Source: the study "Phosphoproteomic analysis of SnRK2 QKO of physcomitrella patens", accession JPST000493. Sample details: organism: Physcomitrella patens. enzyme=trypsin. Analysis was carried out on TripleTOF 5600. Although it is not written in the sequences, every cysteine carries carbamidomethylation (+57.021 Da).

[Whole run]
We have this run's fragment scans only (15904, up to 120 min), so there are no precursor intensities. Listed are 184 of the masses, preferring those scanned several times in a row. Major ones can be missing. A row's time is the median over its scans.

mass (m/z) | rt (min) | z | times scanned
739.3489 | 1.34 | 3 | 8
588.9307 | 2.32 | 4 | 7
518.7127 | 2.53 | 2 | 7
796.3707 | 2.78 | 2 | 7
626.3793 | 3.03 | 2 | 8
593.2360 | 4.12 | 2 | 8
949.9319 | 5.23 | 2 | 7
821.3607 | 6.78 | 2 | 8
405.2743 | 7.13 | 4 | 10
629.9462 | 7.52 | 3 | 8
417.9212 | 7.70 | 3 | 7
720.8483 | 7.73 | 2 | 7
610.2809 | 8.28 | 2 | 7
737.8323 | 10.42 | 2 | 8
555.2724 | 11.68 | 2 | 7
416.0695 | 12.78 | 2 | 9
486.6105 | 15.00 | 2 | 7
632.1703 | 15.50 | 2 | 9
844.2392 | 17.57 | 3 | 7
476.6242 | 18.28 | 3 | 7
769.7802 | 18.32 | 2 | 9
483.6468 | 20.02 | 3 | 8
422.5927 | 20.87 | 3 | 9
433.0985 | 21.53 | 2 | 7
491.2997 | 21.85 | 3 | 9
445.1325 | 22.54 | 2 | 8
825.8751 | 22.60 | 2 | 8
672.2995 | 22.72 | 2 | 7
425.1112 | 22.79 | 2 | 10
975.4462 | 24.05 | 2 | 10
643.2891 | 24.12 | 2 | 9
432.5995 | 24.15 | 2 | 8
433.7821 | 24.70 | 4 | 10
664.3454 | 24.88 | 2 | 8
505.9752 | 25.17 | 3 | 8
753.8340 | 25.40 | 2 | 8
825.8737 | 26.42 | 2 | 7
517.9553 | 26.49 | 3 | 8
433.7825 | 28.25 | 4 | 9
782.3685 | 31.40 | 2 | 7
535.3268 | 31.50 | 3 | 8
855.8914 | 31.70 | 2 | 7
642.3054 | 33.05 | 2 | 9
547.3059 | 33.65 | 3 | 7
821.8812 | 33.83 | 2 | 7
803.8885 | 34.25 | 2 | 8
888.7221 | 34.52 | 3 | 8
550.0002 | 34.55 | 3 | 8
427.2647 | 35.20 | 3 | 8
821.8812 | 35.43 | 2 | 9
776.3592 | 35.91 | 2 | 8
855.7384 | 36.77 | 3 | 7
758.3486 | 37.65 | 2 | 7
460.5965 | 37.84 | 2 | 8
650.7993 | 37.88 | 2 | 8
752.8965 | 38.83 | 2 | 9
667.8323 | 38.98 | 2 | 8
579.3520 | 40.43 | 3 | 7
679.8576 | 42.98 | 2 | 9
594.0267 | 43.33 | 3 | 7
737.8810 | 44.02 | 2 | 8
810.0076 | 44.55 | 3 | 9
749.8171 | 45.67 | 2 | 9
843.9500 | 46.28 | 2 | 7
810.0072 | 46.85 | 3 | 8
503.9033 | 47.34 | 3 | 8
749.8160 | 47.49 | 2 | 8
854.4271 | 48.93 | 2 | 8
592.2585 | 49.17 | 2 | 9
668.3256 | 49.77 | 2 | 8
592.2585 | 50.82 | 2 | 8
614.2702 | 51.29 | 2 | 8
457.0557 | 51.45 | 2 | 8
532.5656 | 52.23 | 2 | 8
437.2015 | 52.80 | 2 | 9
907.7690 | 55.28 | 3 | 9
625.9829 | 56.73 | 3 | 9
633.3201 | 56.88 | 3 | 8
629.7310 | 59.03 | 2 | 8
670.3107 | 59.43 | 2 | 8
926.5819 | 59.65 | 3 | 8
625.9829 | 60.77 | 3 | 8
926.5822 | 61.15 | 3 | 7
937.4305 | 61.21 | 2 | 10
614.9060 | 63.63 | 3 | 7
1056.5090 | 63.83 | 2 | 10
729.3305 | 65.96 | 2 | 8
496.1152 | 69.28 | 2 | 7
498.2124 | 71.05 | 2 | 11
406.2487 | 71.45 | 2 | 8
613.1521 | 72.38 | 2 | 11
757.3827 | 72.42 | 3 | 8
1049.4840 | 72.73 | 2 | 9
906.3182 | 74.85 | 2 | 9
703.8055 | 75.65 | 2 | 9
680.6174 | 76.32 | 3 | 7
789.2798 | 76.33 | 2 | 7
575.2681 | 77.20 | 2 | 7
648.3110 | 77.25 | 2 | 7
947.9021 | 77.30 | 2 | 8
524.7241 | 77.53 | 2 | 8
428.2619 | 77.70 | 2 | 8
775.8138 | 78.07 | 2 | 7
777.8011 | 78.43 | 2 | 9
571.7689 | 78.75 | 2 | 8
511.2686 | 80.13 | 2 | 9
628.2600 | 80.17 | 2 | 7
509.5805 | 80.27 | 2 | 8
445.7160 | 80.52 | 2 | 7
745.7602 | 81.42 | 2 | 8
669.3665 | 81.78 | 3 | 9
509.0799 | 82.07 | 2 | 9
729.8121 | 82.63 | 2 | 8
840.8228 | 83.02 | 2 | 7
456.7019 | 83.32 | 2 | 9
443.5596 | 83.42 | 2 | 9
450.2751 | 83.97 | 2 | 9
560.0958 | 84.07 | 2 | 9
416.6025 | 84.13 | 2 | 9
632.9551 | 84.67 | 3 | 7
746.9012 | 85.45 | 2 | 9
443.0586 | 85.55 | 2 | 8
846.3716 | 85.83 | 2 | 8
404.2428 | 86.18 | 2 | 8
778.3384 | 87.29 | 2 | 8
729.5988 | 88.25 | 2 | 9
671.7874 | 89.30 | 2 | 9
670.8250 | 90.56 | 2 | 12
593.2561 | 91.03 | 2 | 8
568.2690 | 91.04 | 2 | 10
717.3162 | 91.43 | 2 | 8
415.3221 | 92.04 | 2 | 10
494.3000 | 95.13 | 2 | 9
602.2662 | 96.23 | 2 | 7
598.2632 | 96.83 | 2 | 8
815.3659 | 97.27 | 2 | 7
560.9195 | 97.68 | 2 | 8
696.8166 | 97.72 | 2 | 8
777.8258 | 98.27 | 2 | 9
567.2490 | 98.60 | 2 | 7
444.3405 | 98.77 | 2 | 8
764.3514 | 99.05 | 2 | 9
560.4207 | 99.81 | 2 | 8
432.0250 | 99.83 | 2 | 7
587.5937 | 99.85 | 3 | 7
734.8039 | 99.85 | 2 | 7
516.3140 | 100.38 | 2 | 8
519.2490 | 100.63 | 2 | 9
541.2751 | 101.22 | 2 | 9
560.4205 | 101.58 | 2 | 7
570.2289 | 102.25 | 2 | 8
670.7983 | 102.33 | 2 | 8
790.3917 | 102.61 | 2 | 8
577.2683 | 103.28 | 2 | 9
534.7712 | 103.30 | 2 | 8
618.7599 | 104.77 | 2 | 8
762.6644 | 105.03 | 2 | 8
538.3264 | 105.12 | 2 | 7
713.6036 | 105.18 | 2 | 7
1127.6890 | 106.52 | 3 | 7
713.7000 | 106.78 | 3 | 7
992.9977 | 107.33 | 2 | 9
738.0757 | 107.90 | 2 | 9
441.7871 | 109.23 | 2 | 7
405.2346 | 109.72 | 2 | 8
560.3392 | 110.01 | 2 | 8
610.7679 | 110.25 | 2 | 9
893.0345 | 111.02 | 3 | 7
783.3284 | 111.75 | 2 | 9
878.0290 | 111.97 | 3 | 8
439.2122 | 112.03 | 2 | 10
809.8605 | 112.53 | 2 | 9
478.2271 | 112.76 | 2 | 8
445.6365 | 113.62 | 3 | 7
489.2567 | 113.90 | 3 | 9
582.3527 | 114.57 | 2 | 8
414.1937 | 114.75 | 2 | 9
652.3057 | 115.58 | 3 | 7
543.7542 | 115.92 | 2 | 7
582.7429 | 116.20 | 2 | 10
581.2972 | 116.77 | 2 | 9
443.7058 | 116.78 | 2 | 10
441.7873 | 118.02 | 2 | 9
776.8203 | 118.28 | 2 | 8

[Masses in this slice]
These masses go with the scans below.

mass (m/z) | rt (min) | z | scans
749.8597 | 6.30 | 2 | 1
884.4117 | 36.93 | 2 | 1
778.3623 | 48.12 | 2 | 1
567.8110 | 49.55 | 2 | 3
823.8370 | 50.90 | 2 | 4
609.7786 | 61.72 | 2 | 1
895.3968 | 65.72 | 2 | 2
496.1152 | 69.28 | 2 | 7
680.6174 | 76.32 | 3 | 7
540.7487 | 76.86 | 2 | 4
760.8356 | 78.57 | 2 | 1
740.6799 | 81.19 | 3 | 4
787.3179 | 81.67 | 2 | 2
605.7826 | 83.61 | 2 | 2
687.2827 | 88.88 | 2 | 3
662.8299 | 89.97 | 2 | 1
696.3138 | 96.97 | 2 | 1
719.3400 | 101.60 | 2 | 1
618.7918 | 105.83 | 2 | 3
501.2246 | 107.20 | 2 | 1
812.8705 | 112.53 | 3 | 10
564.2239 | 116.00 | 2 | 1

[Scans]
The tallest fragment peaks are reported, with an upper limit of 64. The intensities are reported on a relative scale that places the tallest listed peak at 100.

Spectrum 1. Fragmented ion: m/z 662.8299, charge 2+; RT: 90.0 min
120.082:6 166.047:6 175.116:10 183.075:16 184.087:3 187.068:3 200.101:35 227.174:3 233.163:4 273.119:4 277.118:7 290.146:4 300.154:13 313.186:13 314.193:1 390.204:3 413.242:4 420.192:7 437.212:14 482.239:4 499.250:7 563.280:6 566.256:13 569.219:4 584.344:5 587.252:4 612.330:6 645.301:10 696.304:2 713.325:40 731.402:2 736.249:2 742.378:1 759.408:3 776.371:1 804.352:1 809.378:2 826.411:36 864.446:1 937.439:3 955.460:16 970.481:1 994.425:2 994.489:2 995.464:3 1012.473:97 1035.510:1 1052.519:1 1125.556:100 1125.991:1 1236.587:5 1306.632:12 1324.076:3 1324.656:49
Best match: AQLGEIFEFDR
How sure: 99%
Fragment annotation: 1125.556 = y_9 | 1012.473 = y_8 | 1324.656 = prec | 713.325 = y_5 | 826.411 = y_6 | 200.101 = b_2 | 955.460 = y_7 | 183.075 = b_2-NH3 | 437.212 = y_3 | 566.256 = y_4 | 313.186 = b_3 | 300.154 = int LGE | 175.116 = y_1 | 277.118 = int FE | 420.192 = y_3-NH3 | 499.250 = b_5 | 563.280 = y_9++ | 612.330 = b_6 | 120.082 = imm F | 1236.587 = y_10-NH3 | 413.242 = int LGEI | 273.119 = y_2-NH3 | 290.146 = y_2 | 390.204 = int EIF | 759.408 = b_7 | 937.439 = y_7-H2O | 696.304 = y_5-NH3 | 809.378 = y_6-NH3 | 731.402 = a_7 | 742.378 = b_7-NH3 | 1035.510 = b_9

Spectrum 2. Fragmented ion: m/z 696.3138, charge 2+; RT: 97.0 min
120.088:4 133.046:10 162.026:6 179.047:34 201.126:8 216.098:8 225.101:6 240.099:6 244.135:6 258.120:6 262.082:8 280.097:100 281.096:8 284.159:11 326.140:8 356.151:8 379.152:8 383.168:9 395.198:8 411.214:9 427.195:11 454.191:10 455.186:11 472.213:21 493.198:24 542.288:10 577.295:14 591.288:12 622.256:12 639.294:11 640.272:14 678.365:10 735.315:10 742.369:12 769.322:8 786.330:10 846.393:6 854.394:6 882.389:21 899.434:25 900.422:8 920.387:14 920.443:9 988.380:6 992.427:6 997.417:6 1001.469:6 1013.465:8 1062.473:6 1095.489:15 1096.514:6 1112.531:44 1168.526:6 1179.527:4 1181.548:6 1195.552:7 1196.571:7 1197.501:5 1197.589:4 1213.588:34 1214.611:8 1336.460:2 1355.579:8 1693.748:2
Best match: GQNTAGQEINVTC
How sure: 98%
Fragment annotation: 280.097 = y_2 | 1112.531 = b_11 | 1213.588 = b_12 | 179.047 = y_1 | 899.434 = b_9 | 493.198 = y_4 | 882.389 = b_9-NH3 | 472.213 = b_5 | 1095.489 = b_11-NH3 | 640.272 = b_7-NH3 | 455.186 = b_5-NH3 | 639.294 = b_7-H2O | 786.330 = b_8 | 383.168 = b_4-H2O | 1013.465 = b_10 | 216.098 = int NT | 262.082 = y_2-H2O | 769.322 = b_8-NH3 | 1195.552 = b_12-H2O | 1196.571 = b_12-NH3

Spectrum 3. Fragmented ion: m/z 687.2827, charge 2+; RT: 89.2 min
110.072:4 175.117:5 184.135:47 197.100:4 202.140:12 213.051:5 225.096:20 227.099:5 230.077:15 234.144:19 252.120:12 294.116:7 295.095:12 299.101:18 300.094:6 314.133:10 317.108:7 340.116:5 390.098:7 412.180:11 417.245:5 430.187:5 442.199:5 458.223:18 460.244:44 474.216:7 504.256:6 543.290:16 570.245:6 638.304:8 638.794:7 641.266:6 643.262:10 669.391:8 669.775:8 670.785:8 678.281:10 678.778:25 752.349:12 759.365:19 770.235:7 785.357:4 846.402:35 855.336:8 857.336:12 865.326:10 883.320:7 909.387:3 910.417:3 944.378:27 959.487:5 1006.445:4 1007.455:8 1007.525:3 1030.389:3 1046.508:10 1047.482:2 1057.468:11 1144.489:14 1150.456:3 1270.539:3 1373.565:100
Best match: NDSLSSEGS(+79.97)LER
How sure: 99%
Fragment annotation: 846.402 = y_8-H3PO4 | 944.378 = y_8 | 678.778 = prec-NH3++ | 759.365 = y_7-H3PO4 | 299.101 = b_3-H2O | 543.290 = y_5-H3PO4 | 230.077 = b_2 | 1144.489 = y_10 | 857.336 = y_7 | 1057.468 = y_9 | 412.180 = b_4-H2O | 678.281 = prec-H2O++ | 1046.508 = y_10-H3PO4 | 638.304 = prec-H3PO4++ | 317.108 = b_3 | 641.266 = y_5 | 430.187 = b_4 | 959.487 = y_9-H3PO4 | 175.117 = y_1 | 213.051 = b_2-NH3 | 417.245 = y_3

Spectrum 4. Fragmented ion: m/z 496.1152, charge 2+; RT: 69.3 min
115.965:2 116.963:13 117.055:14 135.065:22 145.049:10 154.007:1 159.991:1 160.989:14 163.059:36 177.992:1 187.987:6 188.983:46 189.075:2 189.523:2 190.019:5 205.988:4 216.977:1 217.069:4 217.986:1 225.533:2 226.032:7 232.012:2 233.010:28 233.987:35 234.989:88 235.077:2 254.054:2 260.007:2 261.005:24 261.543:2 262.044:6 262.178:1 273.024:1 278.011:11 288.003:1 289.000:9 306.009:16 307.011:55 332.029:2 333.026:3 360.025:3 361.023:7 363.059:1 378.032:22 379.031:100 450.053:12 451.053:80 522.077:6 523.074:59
Best match: none found

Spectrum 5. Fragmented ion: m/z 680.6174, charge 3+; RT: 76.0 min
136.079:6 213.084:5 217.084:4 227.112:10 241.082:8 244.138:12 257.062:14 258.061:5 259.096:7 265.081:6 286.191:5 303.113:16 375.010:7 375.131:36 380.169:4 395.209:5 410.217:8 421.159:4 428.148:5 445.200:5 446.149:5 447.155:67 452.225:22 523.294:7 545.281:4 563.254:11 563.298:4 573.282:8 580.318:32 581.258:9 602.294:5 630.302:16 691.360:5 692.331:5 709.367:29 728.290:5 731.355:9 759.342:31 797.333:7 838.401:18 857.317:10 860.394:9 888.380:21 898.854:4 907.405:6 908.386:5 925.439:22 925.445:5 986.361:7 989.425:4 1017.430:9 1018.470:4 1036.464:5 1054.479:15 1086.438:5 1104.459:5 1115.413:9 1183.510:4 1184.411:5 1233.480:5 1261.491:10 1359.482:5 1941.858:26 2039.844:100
Best match: SRPS(+79.97)YGEEESEEGGYRK
How sure: 99%
Fragment annotation: 2039.844 = prec | 580.318 = y_5 | 759.342 = b_7-H3PO4 | 709.367 = y_6 | 925.439 = y_8 | 888.380 = b_8-H3PO4 | 838.401 = y_7 | 630.302 = b_6-H3PO4 | 1054.479 = y_9 | 244.138 = b_2 | 857.317 = b_7 | 227.112 = b_2-NH3 | 1115.413 = b_9 | 1017.430 = b_9-H3PO4 | 573.282 = b_5-H3PO4 | 410.217 = b_4-H3PO4 | 986.361 = b_8 | 523.294 = y_4 | 728.290 = b_6 | 1104.459 = b_10-H3PO4 | 286.191 = y_2-NH3 | 1036.464 = y_9-H2O | 1233.480 = b_11-H3PO4 | 691.360 = y_6-H2O | 692.331 = y_6-NH3 | 1184.411 = b_10-H2O | 563.298 = y_5-NH3 | 1183.510 = y_10 | 898.854 = y_15++ | 217.084 = int ES | 421.159 = int RPS(+79.97) | 380.169 = b_7-H3PO4++

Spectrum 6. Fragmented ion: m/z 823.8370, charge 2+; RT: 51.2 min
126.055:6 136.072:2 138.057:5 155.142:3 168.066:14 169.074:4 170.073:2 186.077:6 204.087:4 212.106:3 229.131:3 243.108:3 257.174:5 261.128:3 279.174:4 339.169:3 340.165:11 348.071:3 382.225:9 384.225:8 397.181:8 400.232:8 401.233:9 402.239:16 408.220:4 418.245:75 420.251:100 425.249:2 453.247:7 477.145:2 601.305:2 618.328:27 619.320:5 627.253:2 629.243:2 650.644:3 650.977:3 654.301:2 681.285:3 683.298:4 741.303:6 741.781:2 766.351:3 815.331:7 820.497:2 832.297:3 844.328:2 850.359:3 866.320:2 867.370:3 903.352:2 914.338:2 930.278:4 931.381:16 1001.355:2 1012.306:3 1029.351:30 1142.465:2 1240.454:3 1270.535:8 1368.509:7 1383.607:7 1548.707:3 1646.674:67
Best match: none found

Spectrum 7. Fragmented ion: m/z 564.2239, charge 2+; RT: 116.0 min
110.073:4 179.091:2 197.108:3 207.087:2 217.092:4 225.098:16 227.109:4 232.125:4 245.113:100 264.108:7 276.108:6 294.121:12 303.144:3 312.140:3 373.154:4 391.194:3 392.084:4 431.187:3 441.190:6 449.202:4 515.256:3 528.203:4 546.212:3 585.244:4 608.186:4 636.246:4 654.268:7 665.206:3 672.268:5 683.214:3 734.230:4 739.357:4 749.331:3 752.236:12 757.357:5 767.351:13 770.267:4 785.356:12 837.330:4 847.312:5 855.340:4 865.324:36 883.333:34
Best match: SHS(+79.97)FSGSIPE
How sure: 95%
Fragment annotation: 245.113 = y_2 | 865.324 = b_8-H2O | 883.333 = b_8 | 225.098 = b_2 | 752.236 = b_7-H2O | 785.356 = b_8-H3PO4 | 294.121 = b_3-H3PO4 | 441.190 = b_4-H3PO4 | 672.268 = b_7-H3PO4 | 110.073 = imm H | 855.340 = a_8 | 608.186 = b_5-H2O | 585.244 = b_6-H3PO4 | 683.214 = b_6 | 665.206 = b_6-H2O | 207.087 = b_2-H2O

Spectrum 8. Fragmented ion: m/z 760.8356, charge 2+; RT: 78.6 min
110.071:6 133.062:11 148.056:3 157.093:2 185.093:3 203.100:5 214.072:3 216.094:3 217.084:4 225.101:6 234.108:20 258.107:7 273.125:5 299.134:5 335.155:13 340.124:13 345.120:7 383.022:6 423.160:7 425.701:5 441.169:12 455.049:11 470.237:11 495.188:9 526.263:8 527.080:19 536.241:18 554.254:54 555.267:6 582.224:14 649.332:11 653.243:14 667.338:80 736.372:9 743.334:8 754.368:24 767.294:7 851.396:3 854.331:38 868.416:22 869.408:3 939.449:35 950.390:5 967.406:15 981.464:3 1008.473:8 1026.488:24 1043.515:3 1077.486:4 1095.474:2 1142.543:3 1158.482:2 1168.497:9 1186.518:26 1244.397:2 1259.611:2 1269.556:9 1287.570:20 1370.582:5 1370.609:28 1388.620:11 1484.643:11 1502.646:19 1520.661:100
Best match: HSDTIISNASCTTN
How sure: 99%
Fragment annotation: 1520.661 = prec | 667.338 = b_6 | 554.254 = b_5 | 854.331 = y_8 | 939.449 = b_9 | 1370.609 = b_13-H2O | 1186.518 = b_11 | 754.368 = b_7 | 1026.488 = b_10 | 868.416 = b_8 | 234.108 = y_2 | 1287.570 = b_12 | 536.241 = b_5-H2O | 967.406 = y_9 | 582.224 = y_5 | 335.155 = y_3 | 340.124 = b_3 | 441.169 = b_4 | 470.237 = b_9++ | 1388.620 = b_13 | 649.332 = b_6-H2O | 133.062 = y_1 | 495.188 = y_4 | 1168.497 = b_11-H2O | 736.372 = b_7-H2O | 1269.556 = b_12-H2O | 1008.473 = b_10-H2O | 526.263 = a_5 | 767.294 = y_7 | 423.160 = b_4-H2O | 110.071 = imm H | 225.101 = b_2 | 950.390 = y_9-NH3 | 425.701 = b_8-H2O++ | 217.084 = y_2-NH3 | 216.094 = y_2-H2O | 851.396 = b_8-NH3

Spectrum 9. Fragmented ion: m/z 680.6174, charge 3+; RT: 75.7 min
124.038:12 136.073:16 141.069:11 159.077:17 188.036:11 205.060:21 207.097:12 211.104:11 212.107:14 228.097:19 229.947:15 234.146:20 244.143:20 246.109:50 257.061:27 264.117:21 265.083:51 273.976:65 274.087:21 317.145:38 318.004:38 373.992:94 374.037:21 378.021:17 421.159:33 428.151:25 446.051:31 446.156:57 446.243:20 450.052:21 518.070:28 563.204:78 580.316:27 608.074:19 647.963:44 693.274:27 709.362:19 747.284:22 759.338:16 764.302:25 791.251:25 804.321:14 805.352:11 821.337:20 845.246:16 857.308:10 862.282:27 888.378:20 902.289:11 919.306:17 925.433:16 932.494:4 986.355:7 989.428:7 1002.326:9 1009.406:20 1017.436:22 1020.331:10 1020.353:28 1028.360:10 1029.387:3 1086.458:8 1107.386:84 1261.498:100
The same precursor as scan 5 and at about the same time. Shared peaks include that scan's b_2, b_7, b_8, y_5, y_6 and y_8.
Best match: SRPS(+79.97)YGEEESEEGGYRK
How sure: 70%
Not ruled out: S(+79.97)RPSYGEEESEEGGYRK (20%)
The peaks do not settle the modification site.
Fragment annotation (best match): 647.963 = prec-H3PO4+++ | 580.316 = y_5 | 1017.436 = b_9-H3PO4 | 888.378 = b_8-H3PO4 | 244.143 = b_2 | 709.362 = y_6 | 136.073 = imm Y | 759.338 = b_7-H3PO4 | 925.433 = y_8 | 857.308 = b_7 | 986.355 = b_8

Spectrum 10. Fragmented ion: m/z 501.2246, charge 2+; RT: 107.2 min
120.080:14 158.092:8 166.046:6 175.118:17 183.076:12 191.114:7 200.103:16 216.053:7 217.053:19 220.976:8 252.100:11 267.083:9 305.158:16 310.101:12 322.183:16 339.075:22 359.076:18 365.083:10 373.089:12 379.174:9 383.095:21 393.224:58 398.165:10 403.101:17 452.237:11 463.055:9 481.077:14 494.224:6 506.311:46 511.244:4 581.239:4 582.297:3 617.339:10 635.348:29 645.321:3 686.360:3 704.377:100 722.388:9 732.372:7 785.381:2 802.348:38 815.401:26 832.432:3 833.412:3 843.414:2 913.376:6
Best match: AQS(+79.97)EIAFR
How sure: 99%
Fragment annotation: 704.377 = y_6-H3PO4 | 393.224 = y_3 | 506.311 = y_4 | 802.348 = y_6 | 635.348 = y_5 | 175.118 = y_1 | 322.183 = y_2 | 305.158 = y_2-NH3 | 200.103 = b_2 | 120.080 = imm F | 183.076 = b_2-NH3 | 452.237 = prec-H3PO4++ | 398.165 = b_4-H3PO4 | 617.339 = y_5-H2O | 158.092 = y_1-NH3 | 913.376 = y_7-NH3 | 511.244 = b_5-H3PO4 | 832.432 = y_7-H3PO4 | 582.297 = b_6-H3PO4

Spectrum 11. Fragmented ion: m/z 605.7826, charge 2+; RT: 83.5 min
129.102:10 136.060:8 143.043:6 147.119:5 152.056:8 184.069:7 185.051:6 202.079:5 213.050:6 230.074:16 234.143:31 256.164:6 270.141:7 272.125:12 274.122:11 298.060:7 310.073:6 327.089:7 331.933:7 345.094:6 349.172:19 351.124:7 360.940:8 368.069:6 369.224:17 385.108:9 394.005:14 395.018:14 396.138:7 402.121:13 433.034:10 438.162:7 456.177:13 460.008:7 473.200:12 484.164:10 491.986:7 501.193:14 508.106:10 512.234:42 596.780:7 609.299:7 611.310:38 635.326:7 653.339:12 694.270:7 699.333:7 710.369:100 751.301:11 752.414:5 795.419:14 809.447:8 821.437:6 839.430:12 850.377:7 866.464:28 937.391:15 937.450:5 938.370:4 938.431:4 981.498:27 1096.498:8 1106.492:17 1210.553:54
Best match: NDDGVVVYDSK
How sure: 99%
Fragment annotation: 710.369 = y_6 | 1210.553 = prec | 512.234 = y_4 | 611.310 = y_5 | 234.143 = y_2 | 866.464 = y_8 | 981.498 = y_9 | 349.172 = y_3 | 230.074 = b_2 | 501.193 = b_5 | 402.121 = b_4 | 272.125 = int DGV | 473.200 = a_5 | 129.102 = y_1-H2O | 484.164 = b_5-NH3 | 1096.498 = y_10 | 809.447 = y_7 | 327.089 = b_3-H2O | 596.780 = prec-H2O++ | 699.333 = b_7 | 213.050 = b_2-NH3 | 256.164 = int GVV | 202.079 = a_2

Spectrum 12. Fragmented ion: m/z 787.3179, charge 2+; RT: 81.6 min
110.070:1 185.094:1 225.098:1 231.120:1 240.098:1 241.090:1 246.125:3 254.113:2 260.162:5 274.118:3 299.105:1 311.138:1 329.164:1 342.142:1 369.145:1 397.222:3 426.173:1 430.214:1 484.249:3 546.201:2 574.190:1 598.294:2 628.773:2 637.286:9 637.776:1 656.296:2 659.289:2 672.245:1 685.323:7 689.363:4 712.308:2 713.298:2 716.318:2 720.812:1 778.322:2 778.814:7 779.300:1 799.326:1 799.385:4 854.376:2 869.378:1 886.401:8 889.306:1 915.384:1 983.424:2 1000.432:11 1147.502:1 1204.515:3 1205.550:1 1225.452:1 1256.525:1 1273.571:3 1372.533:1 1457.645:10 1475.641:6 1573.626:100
Best match: TTS(+79.97)GFNSNSNSHLQ
How sure: 70%
Not ruled out: TT(+79.97)SGFNSNSNSHLQ (15%); T(+79.97)TSGFNSNSNSHLQ (15%)
The peaks do not settle the modification site.
Fragment annotation (best match): 1573.626 = prec | 1000.432 = y_9 | 637.286 = y_12-H3PO4++ | 886.401 = y_8 | 778.814 = prec-NH3++ | 685.323 = y_6 | 260.162 = y_2 | 799.385 = y_7 | 397.222 = y_3 | 1204.515 = y_11 | 484.249 = y_4 | 1273.571 = y_12-H3PO4 | 778.322 = prec-H2O++ | 983.424 = y_9-NH3 | 598.294 = y_5 | 426.173 = int SNSH | 574.190 = b_5 | 1147.502 = y_10 | 110.070 = imm H | 185.094 = b_2-H2O | 869.378 = y_8-NH3 | 889.306 = b_8

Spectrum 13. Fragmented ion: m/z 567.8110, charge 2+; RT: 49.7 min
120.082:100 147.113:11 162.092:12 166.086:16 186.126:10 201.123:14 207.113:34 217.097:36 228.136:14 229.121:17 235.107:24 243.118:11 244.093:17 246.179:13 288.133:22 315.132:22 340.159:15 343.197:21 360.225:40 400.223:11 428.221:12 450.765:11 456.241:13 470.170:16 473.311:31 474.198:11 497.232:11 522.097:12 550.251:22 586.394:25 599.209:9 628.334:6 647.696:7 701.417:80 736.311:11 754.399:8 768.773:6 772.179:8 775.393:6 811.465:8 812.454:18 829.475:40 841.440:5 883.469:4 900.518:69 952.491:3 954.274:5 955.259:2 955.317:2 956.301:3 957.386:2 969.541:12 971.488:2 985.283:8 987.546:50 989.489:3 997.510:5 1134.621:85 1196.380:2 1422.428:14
Best match: FSAQDIINVK
How sure: 99%
Fragment annotation: 120.082 = imm F | 1134.621 = prec | 701.417 = y_6 | 900.518 = y_8 | 987.546 = y_9 | 829.475 = y_7 | 360.225 = y_3 | 217.097 = b_2-H2O | 207.113 = a_2 | 473.311 = y_4 | 586.394 = y_5 | 235.107 = b_2 | 315.132 = int AQD | 288.133 = b_3-H2O | 343.197 = y_3-NH3 | 812.454 = y_7-NH3 | 244.093 = int QD | 228.136 = int IN | 246.179 = y_2 | 969.541 = y_9-H2O | 147.113 = y_1 | 450.765 = y_8++ | 811.465 = y_7-H2O | 775.393 = b_7 | 971.488 = b_9-NH3

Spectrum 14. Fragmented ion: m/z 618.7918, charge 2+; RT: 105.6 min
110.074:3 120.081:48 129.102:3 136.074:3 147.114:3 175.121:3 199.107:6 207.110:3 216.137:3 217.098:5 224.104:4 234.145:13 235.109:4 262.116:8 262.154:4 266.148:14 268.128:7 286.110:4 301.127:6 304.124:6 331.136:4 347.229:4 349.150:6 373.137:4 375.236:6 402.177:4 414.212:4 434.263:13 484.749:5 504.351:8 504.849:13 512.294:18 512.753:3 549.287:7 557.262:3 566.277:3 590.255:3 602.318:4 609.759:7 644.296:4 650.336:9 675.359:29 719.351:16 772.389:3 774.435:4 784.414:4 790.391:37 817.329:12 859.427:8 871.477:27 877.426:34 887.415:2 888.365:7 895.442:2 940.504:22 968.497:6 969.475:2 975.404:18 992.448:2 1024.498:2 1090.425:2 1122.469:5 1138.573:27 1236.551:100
Best match: TPS(+79.97)PVYHLSR
How sure: 98%
Fragment annotation: 675.359 = y_5 | 871.477 = y_7 | 940.504 = y_8-H3PO4 | 512.294 = y_4 | 268.128 = b_3-H3PO4 | 199.107 = b_2 | 375.236 = y_3 | 414.212 = int YHL | 774.435 = y_6 | 262.154 = y_2 | 175.121 = y_1 | 110.074 = imm H | 136.074 = imm Y

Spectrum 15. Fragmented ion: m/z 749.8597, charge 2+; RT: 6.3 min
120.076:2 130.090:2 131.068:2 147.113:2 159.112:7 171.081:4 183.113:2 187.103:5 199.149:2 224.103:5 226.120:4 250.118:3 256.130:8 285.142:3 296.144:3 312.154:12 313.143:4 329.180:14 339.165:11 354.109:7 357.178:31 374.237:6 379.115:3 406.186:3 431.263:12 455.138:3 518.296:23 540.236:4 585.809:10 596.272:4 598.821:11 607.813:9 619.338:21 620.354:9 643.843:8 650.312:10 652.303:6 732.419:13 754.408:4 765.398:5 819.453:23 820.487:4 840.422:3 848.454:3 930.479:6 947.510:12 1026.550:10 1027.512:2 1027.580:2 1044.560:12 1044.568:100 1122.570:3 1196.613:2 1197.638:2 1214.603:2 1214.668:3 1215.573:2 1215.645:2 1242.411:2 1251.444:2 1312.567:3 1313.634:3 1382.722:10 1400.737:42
Best match: SVS(+79.97)TPQSLTSGGGLK
How sure: 90%
Not ruled out: SVST(+79.97)PQSLTSGGGLK (5%)
The peaks do not settle the modification site.
Fragment annotation (best match): 1044.568 = y_11 | 357.178 = b_4-H3PO4 | 518.296 = y_6 | 819.453 = y_9 | 619.338 = y_7 | 329.180 = int QSL | 732.419 = y_8 | 947.510 = y_10 | 431.263 = y_5 | 1026.550 = y_11-H2O | 607.813 = y_13-H3PO4++ | 256.130 = b_3-H3PO4 | 159.112 = a_2 | 354.109 = b_3 | 930.479 = y_10-NH3 | 374.237 = y_4 | 226.120 = int PQ | 147.113 = y_1 | 1027.512 = b_11-H3PO4

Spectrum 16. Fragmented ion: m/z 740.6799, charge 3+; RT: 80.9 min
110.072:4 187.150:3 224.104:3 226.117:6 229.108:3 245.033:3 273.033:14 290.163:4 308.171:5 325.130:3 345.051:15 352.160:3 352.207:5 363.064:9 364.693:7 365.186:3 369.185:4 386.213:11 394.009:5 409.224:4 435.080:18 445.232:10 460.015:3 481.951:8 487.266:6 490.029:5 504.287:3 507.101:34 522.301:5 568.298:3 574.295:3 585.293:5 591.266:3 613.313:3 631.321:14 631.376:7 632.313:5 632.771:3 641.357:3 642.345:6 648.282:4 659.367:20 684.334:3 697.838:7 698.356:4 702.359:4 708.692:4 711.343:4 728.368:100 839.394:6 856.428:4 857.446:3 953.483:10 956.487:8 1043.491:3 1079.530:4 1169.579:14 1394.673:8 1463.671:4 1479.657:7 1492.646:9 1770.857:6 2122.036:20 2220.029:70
Best match: TLHGLHPAESGS(+79.97)PQPGSTPNR
How sure: 85%
Not ruled out: TLHGLHPAES(+79.97)GSPQPGSTPNR (15%)
The peaks do not settle the modification site.
Fragment annotation (best match): 728.368 = y_7 | 2220.029 = prec | 659.367 = b_6 | 631.321 = y_6 | 1169.579 = b_12-H3PO4 | 386.213 = y_3 | 953.483 = y_9 | 445.232 = int HGLH | 1492.646 = b_14 | 1394.673 = b_14-H3PO4 | 956.487 = b_9 | 364.693 = y_7++ | 697.838 = b_14-H3PO4++ | 226.117 = int PQ | 487.266 = y_4 | 839.394 = y_8-NH3 | 1770.857 = y_18-H3PO4 | 308.171 = int LHG | 522.301 = b_5 | 585.293 = b_12-H3PO4++ | 409.224 = b_4 | 1463.671 = y_15-H3PO4 | 856.428 = y_8 | 369.185 = y_3-NH3 | 110.072 = imm H | 1079.530 = y_11-H3PO4 | 711.343 = y_7-NH3 | 613.313 = y_6-H2O | 641.357 = b_6-H2O | 504.287 = b_5-H2O | 632.771 = y_12++ | 574.295 = y_5

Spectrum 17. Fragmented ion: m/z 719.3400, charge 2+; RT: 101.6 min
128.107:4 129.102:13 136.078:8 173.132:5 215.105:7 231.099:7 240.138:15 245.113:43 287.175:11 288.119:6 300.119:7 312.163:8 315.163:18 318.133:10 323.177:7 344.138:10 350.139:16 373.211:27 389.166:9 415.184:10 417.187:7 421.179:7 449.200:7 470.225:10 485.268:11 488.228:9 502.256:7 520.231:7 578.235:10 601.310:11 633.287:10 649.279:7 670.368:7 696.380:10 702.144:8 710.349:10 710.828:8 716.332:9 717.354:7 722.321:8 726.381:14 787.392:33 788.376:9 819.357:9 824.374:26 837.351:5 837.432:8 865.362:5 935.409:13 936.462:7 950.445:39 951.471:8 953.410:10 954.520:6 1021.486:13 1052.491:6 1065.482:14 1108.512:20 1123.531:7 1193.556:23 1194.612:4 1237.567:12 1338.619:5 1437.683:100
Best match: VTESAYADVEKPE
How sure: 99%
Fragment annotation: 245.113 = y_2 | 950.445 = y_8 | 787.392 = y_7 | 373.211 = y_3 | 1193.556 = b_11 | 1108.512 = y_10 | 1065.482 = b_10 | 1021.486 = y_9 | 1237.567 = y_11 | 601.310 = y_5 | 470.225 = b_5-H2O | 633.287 = b_6-H2O | 415.184 = int ADVE | 710.349 = prec-H2O++ | 488.228 = b_5 | 716.332 = y_6 | 389.166 = int TESA | 819.357 = b_8-H2O | 136.078 = imm Y | 710.828 = prec-NH3++ | 722.321 = b_7 | 449.200 = int YADV | 502.256 = y_4 | 231.099 = int TE | 288.119 = int ESA | 173.132 = a_2 | 1338.619 = y_12 | 837.351 = b_8

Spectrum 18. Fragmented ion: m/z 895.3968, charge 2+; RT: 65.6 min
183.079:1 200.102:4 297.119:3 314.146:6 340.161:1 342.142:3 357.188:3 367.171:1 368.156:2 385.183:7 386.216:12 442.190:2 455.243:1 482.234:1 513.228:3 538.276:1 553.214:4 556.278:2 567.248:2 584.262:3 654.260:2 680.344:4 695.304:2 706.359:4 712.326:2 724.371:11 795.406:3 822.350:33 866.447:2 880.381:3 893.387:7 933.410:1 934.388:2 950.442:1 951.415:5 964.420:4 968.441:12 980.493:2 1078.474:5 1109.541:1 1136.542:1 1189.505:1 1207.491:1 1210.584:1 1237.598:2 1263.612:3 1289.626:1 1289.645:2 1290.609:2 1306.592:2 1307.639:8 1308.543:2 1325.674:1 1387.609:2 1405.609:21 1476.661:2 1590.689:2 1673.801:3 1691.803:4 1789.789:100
Best match: AQNAPTENAAPATS(+79.97)PGGR
How sure: 99%
Fragment annotation: 1789.789 = prec | 822.350 = y_8 | 1405.609 = y_14 | 968.441 = b_10 | 386.216 = y_4 | 724.371 = y_8-H3PO4 | 1307.639 = y_14-H3PO4 | 385.183 = b_4 | 893.387 = y_9 | 314.146 = b_3 | 951.415 = b_10-NH3 | 1078.474 = y_11 | 200.102 = b_2 | 964.420 = y_10 | 553.214 = y_5 | 795.406 = y_9-H3PO4 | 880.381 = b_9-NH3 | 513.228 = int PTENA | 297.119 = b_3-NH3 | 357.188 = a_4 | 1237.598 = b_13 | 980.493 = y_11-H3PO4 | 712.326 = b_7 | 866.447 = y_10-H3PO4 | 1308.543 = y_13 | 1387.609 = y_14-H2O | 654.260 = y_6 | 442.190 = int PTEN | 368.156 = b_4-NH3 | 556.278 = y_6-H3PO4 | 1476.661 = y_15 | 1590.689 = y_16 | 1306.592 = b_14-H3PO4 | 695.304 = b_7-NH3 | 1136.542 = b_12 | 950.442 = b_10-H2O | 1189.505 = y_12-H2O | 482.234 = b_5 | 455.243 = y_5-H3PO4 | 1109.541 = y_12-H3PO4 | 183.079 = b_2-NH3 | 367.171 = b_4-H2O | 1210.584 = y_13-H3PO4

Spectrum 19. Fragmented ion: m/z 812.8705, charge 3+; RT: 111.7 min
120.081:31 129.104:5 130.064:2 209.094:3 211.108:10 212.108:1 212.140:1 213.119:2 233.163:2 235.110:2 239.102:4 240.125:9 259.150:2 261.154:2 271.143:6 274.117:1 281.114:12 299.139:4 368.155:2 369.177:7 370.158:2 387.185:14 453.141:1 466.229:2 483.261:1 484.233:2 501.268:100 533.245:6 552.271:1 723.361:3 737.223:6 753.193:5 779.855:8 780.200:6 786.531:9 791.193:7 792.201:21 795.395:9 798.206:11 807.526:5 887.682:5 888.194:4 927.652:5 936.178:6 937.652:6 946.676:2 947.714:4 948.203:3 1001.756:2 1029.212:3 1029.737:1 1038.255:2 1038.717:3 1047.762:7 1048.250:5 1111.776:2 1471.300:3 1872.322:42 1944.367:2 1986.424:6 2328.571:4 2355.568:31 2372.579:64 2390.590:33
Best match: none found

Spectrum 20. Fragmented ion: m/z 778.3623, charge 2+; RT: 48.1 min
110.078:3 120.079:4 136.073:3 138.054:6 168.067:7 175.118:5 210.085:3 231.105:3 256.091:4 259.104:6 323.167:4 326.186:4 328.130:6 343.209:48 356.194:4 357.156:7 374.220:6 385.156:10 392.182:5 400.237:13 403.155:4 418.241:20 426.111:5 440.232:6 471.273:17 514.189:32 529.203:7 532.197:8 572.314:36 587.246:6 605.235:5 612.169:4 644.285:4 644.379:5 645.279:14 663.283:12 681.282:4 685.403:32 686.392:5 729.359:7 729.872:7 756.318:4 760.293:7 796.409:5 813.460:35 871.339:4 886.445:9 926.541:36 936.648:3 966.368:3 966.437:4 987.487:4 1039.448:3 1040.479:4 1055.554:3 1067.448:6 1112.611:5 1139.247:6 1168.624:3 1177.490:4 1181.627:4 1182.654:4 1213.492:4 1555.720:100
Best match: EFS(+79.97)GEIQLTQPAR
How sure: 99%
Fragment annotation: 1555.720 = prec | 343.209 = y_3 | 926.541 = y_8 | 572.314 = y_5 | 813.460 = y_7 | 685.403 = y_6 | 471.273 = y_4 | 645.279 = b_6-H3PO4 | 886.445 = b_8-H3PO4 | 532.197 = b_5-H3PO4 | 729.359 = prec-H3PO4++ | 259.104 = b_2-H2O | 1067.448 = b_9-H2O | 175.118 = y_1 | 426.111 = b_3-H2O | 1112.611 = y_10 | 326.186 = y_3-NH3 | 403.155 = b_4-H3PO4 | 612.169 = b_5-H2O | 871.339 = b_7 | 1181.627 = y_11-H3PO4 | 120.079 = imm F | 987.487 = b_9-H3PO4 | 1213.492 = b_10

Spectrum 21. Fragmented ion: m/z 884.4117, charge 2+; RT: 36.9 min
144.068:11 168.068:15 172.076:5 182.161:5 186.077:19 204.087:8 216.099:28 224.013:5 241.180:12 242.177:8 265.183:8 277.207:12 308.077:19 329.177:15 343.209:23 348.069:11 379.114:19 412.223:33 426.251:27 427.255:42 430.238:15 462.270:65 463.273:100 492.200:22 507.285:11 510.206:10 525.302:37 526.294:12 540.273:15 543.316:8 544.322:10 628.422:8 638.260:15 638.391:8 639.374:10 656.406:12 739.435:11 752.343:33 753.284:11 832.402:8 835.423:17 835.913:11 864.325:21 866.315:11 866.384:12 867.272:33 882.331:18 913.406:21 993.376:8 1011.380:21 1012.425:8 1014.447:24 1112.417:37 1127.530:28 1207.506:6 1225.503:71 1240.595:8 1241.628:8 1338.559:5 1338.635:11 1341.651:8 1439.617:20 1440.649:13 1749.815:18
Best match: TNITILTEEDGAS(+79.97)PAR
How sure: 99%
Fragment annotation: 1225.503 = y_11 | 1112.417 = y_10 | 525.302 = b_5-H2O | 412.223 = b_4-H2O | 216.099 = b_2 | 1127.530 = y_11-H3PO4 | 1014.447 = y_10-H3PO4 | 343.209 = y_3 | 492.200 = y_4-H2O | 913.406 = y_9-H3PO4 | 1011.380 = y_9 | 864.325 = y_8-H2O | 1439.617 = y_13 | 882.331 = y_8 | 835.423 = prec-H3PO4++ | 638.260 = y_6 | 329.177 = b_3 | 430.238 = b_4 | 656.406 = b_6 | 526.294 = b_5-NH3 | 739.435 = b_7-H2O | 753.284 = y_7 | 510.206 = y_4 | 639.374 = b_6-NH3 | 993.376 = y_9-H2O | 1240.595 = b_12-H2O | 543.316 = b_5 | 638.391 = b_6-H2O | 1341.651 = y_13-H3PO4 | 1207.506 = y_11-H2O

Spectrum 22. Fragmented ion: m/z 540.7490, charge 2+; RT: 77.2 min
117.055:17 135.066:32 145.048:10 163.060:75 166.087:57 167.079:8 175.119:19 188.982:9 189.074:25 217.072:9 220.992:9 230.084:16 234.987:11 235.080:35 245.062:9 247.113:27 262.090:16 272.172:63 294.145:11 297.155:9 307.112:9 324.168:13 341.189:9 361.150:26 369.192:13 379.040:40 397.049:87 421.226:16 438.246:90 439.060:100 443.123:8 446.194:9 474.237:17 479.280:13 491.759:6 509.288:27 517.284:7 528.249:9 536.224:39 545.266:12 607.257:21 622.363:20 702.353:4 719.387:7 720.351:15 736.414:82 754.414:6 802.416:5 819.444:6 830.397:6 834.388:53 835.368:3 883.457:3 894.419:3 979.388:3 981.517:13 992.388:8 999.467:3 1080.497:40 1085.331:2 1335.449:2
Best match: VM(+15.99)NLAPS(+79.97)PR
How sure: 99%
Fragment annotation: 438.246 = y_4-H3PO4 | 736.414 = y_7-H3PO4 | 272.172 = y_2 | 834.388 = y_7 | 1080.497 = prec | 536.224 = y_4 | 247.113 = b_2 | 509.288 = y_5-H3PO4 | 361.150 = b_3 | 607.257 = y_5 | 622.363 = y_6-H3PO4 | 175.119 = y_1 | 474.237 = b_4 | 720.351 = y_6 | 545.266 = b_5 | 297.155 = b_3-CH4SO | 528.249 = b_5-NH3 | 341.189 = y_3-H3PO4 | 517.284 = a_5 | 491.759 = prec-H3PO4++ | 883.457 = y_8-H3PO4

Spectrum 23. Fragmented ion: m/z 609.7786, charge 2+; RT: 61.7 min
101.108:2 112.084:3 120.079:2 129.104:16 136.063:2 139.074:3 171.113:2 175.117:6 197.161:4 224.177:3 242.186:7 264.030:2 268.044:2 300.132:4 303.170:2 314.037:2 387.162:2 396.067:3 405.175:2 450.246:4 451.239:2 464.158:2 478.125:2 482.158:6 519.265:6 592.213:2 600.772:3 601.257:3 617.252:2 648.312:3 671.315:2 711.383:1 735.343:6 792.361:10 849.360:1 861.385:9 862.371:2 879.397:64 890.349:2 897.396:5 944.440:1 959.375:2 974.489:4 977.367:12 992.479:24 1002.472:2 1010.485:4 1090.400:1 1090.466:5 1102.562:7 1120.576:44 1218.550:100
Best match: KLSGSES(+79.97)FQR
How sure: 98%
Fragment annotation: 1218.550 = prec | 879.397 = y_8-H3PO4 | 992.479 = y_9-H3PO4 | 977.367 = y_8 | 792.361 = y_7-H3PO4 | 242.186 = b_2 | 175.117 = y_1 | 735.343 = y_6-H3PO4 | 519.265 = y_4-H3PO4 | 1090.466 = y_9 | 450.246 = y_3 | 600.772 = prec-H2O++ | 648.312 = y_5-H3PO4 | 601.257 = prec-NH3++ | 224.177 = b_2-H2O | 890.349 = y_7 | 959.375 = y_8-H2O | 101.108 = a_1 | 120.079 = imm F | 617.252 = y_4

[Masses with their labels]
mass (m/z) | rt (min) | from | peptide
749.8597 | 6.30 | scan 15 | SVS(+79.97)TPQSLTSGGGLK (site uncertain)
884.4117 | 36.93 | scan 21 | TNITILTEEDGAS(+79.97)PAR
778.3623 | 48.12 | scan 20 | EFS(+79.97)GEIQLTQPAR
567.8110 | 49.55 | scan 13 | FSAQDIINVK
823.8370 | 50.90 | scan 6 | unknown
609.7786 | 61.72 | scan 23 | KLSGSES(+79.97)FQR
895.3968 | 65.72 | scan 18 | AQNAPTENAAPATS(+79.97)PGGR
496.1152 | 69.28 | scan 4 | unknown
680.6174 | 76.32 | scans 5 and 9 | SRPS(+79.97)YGEEESEEGGYRK
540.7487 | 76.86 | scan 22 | VM(+15.99)NLAPS(+79.97)PR
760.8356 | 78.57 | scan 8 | HSDTIISNASCTTN
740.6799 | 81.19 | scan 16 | TLHGLHPAESGS(+79.97)PQPGSTPNR (site uncertain)
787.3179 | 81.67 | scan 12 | TTS(+79.97)GFNSNSNSHLQ (site uncertain)
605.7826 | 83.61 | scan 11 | NDDGVVVYDSK
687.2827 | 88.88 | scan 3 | NDSLSSEGS(+79.97)LER
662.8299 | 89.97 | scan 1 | AQLGEIFEFDR
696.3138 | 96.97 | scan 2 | GQNTAGQEINVTC
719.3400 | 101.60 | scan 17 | VTESAYADVEKPE
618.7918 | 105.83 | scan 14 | TPS(+79.97)PVYHLSR
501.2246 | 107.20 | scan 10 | AQS(+79.97)EIAFR
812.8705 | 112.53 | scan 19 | unknown
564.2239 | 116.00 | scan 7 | SHS(+79.97)FSGSIPE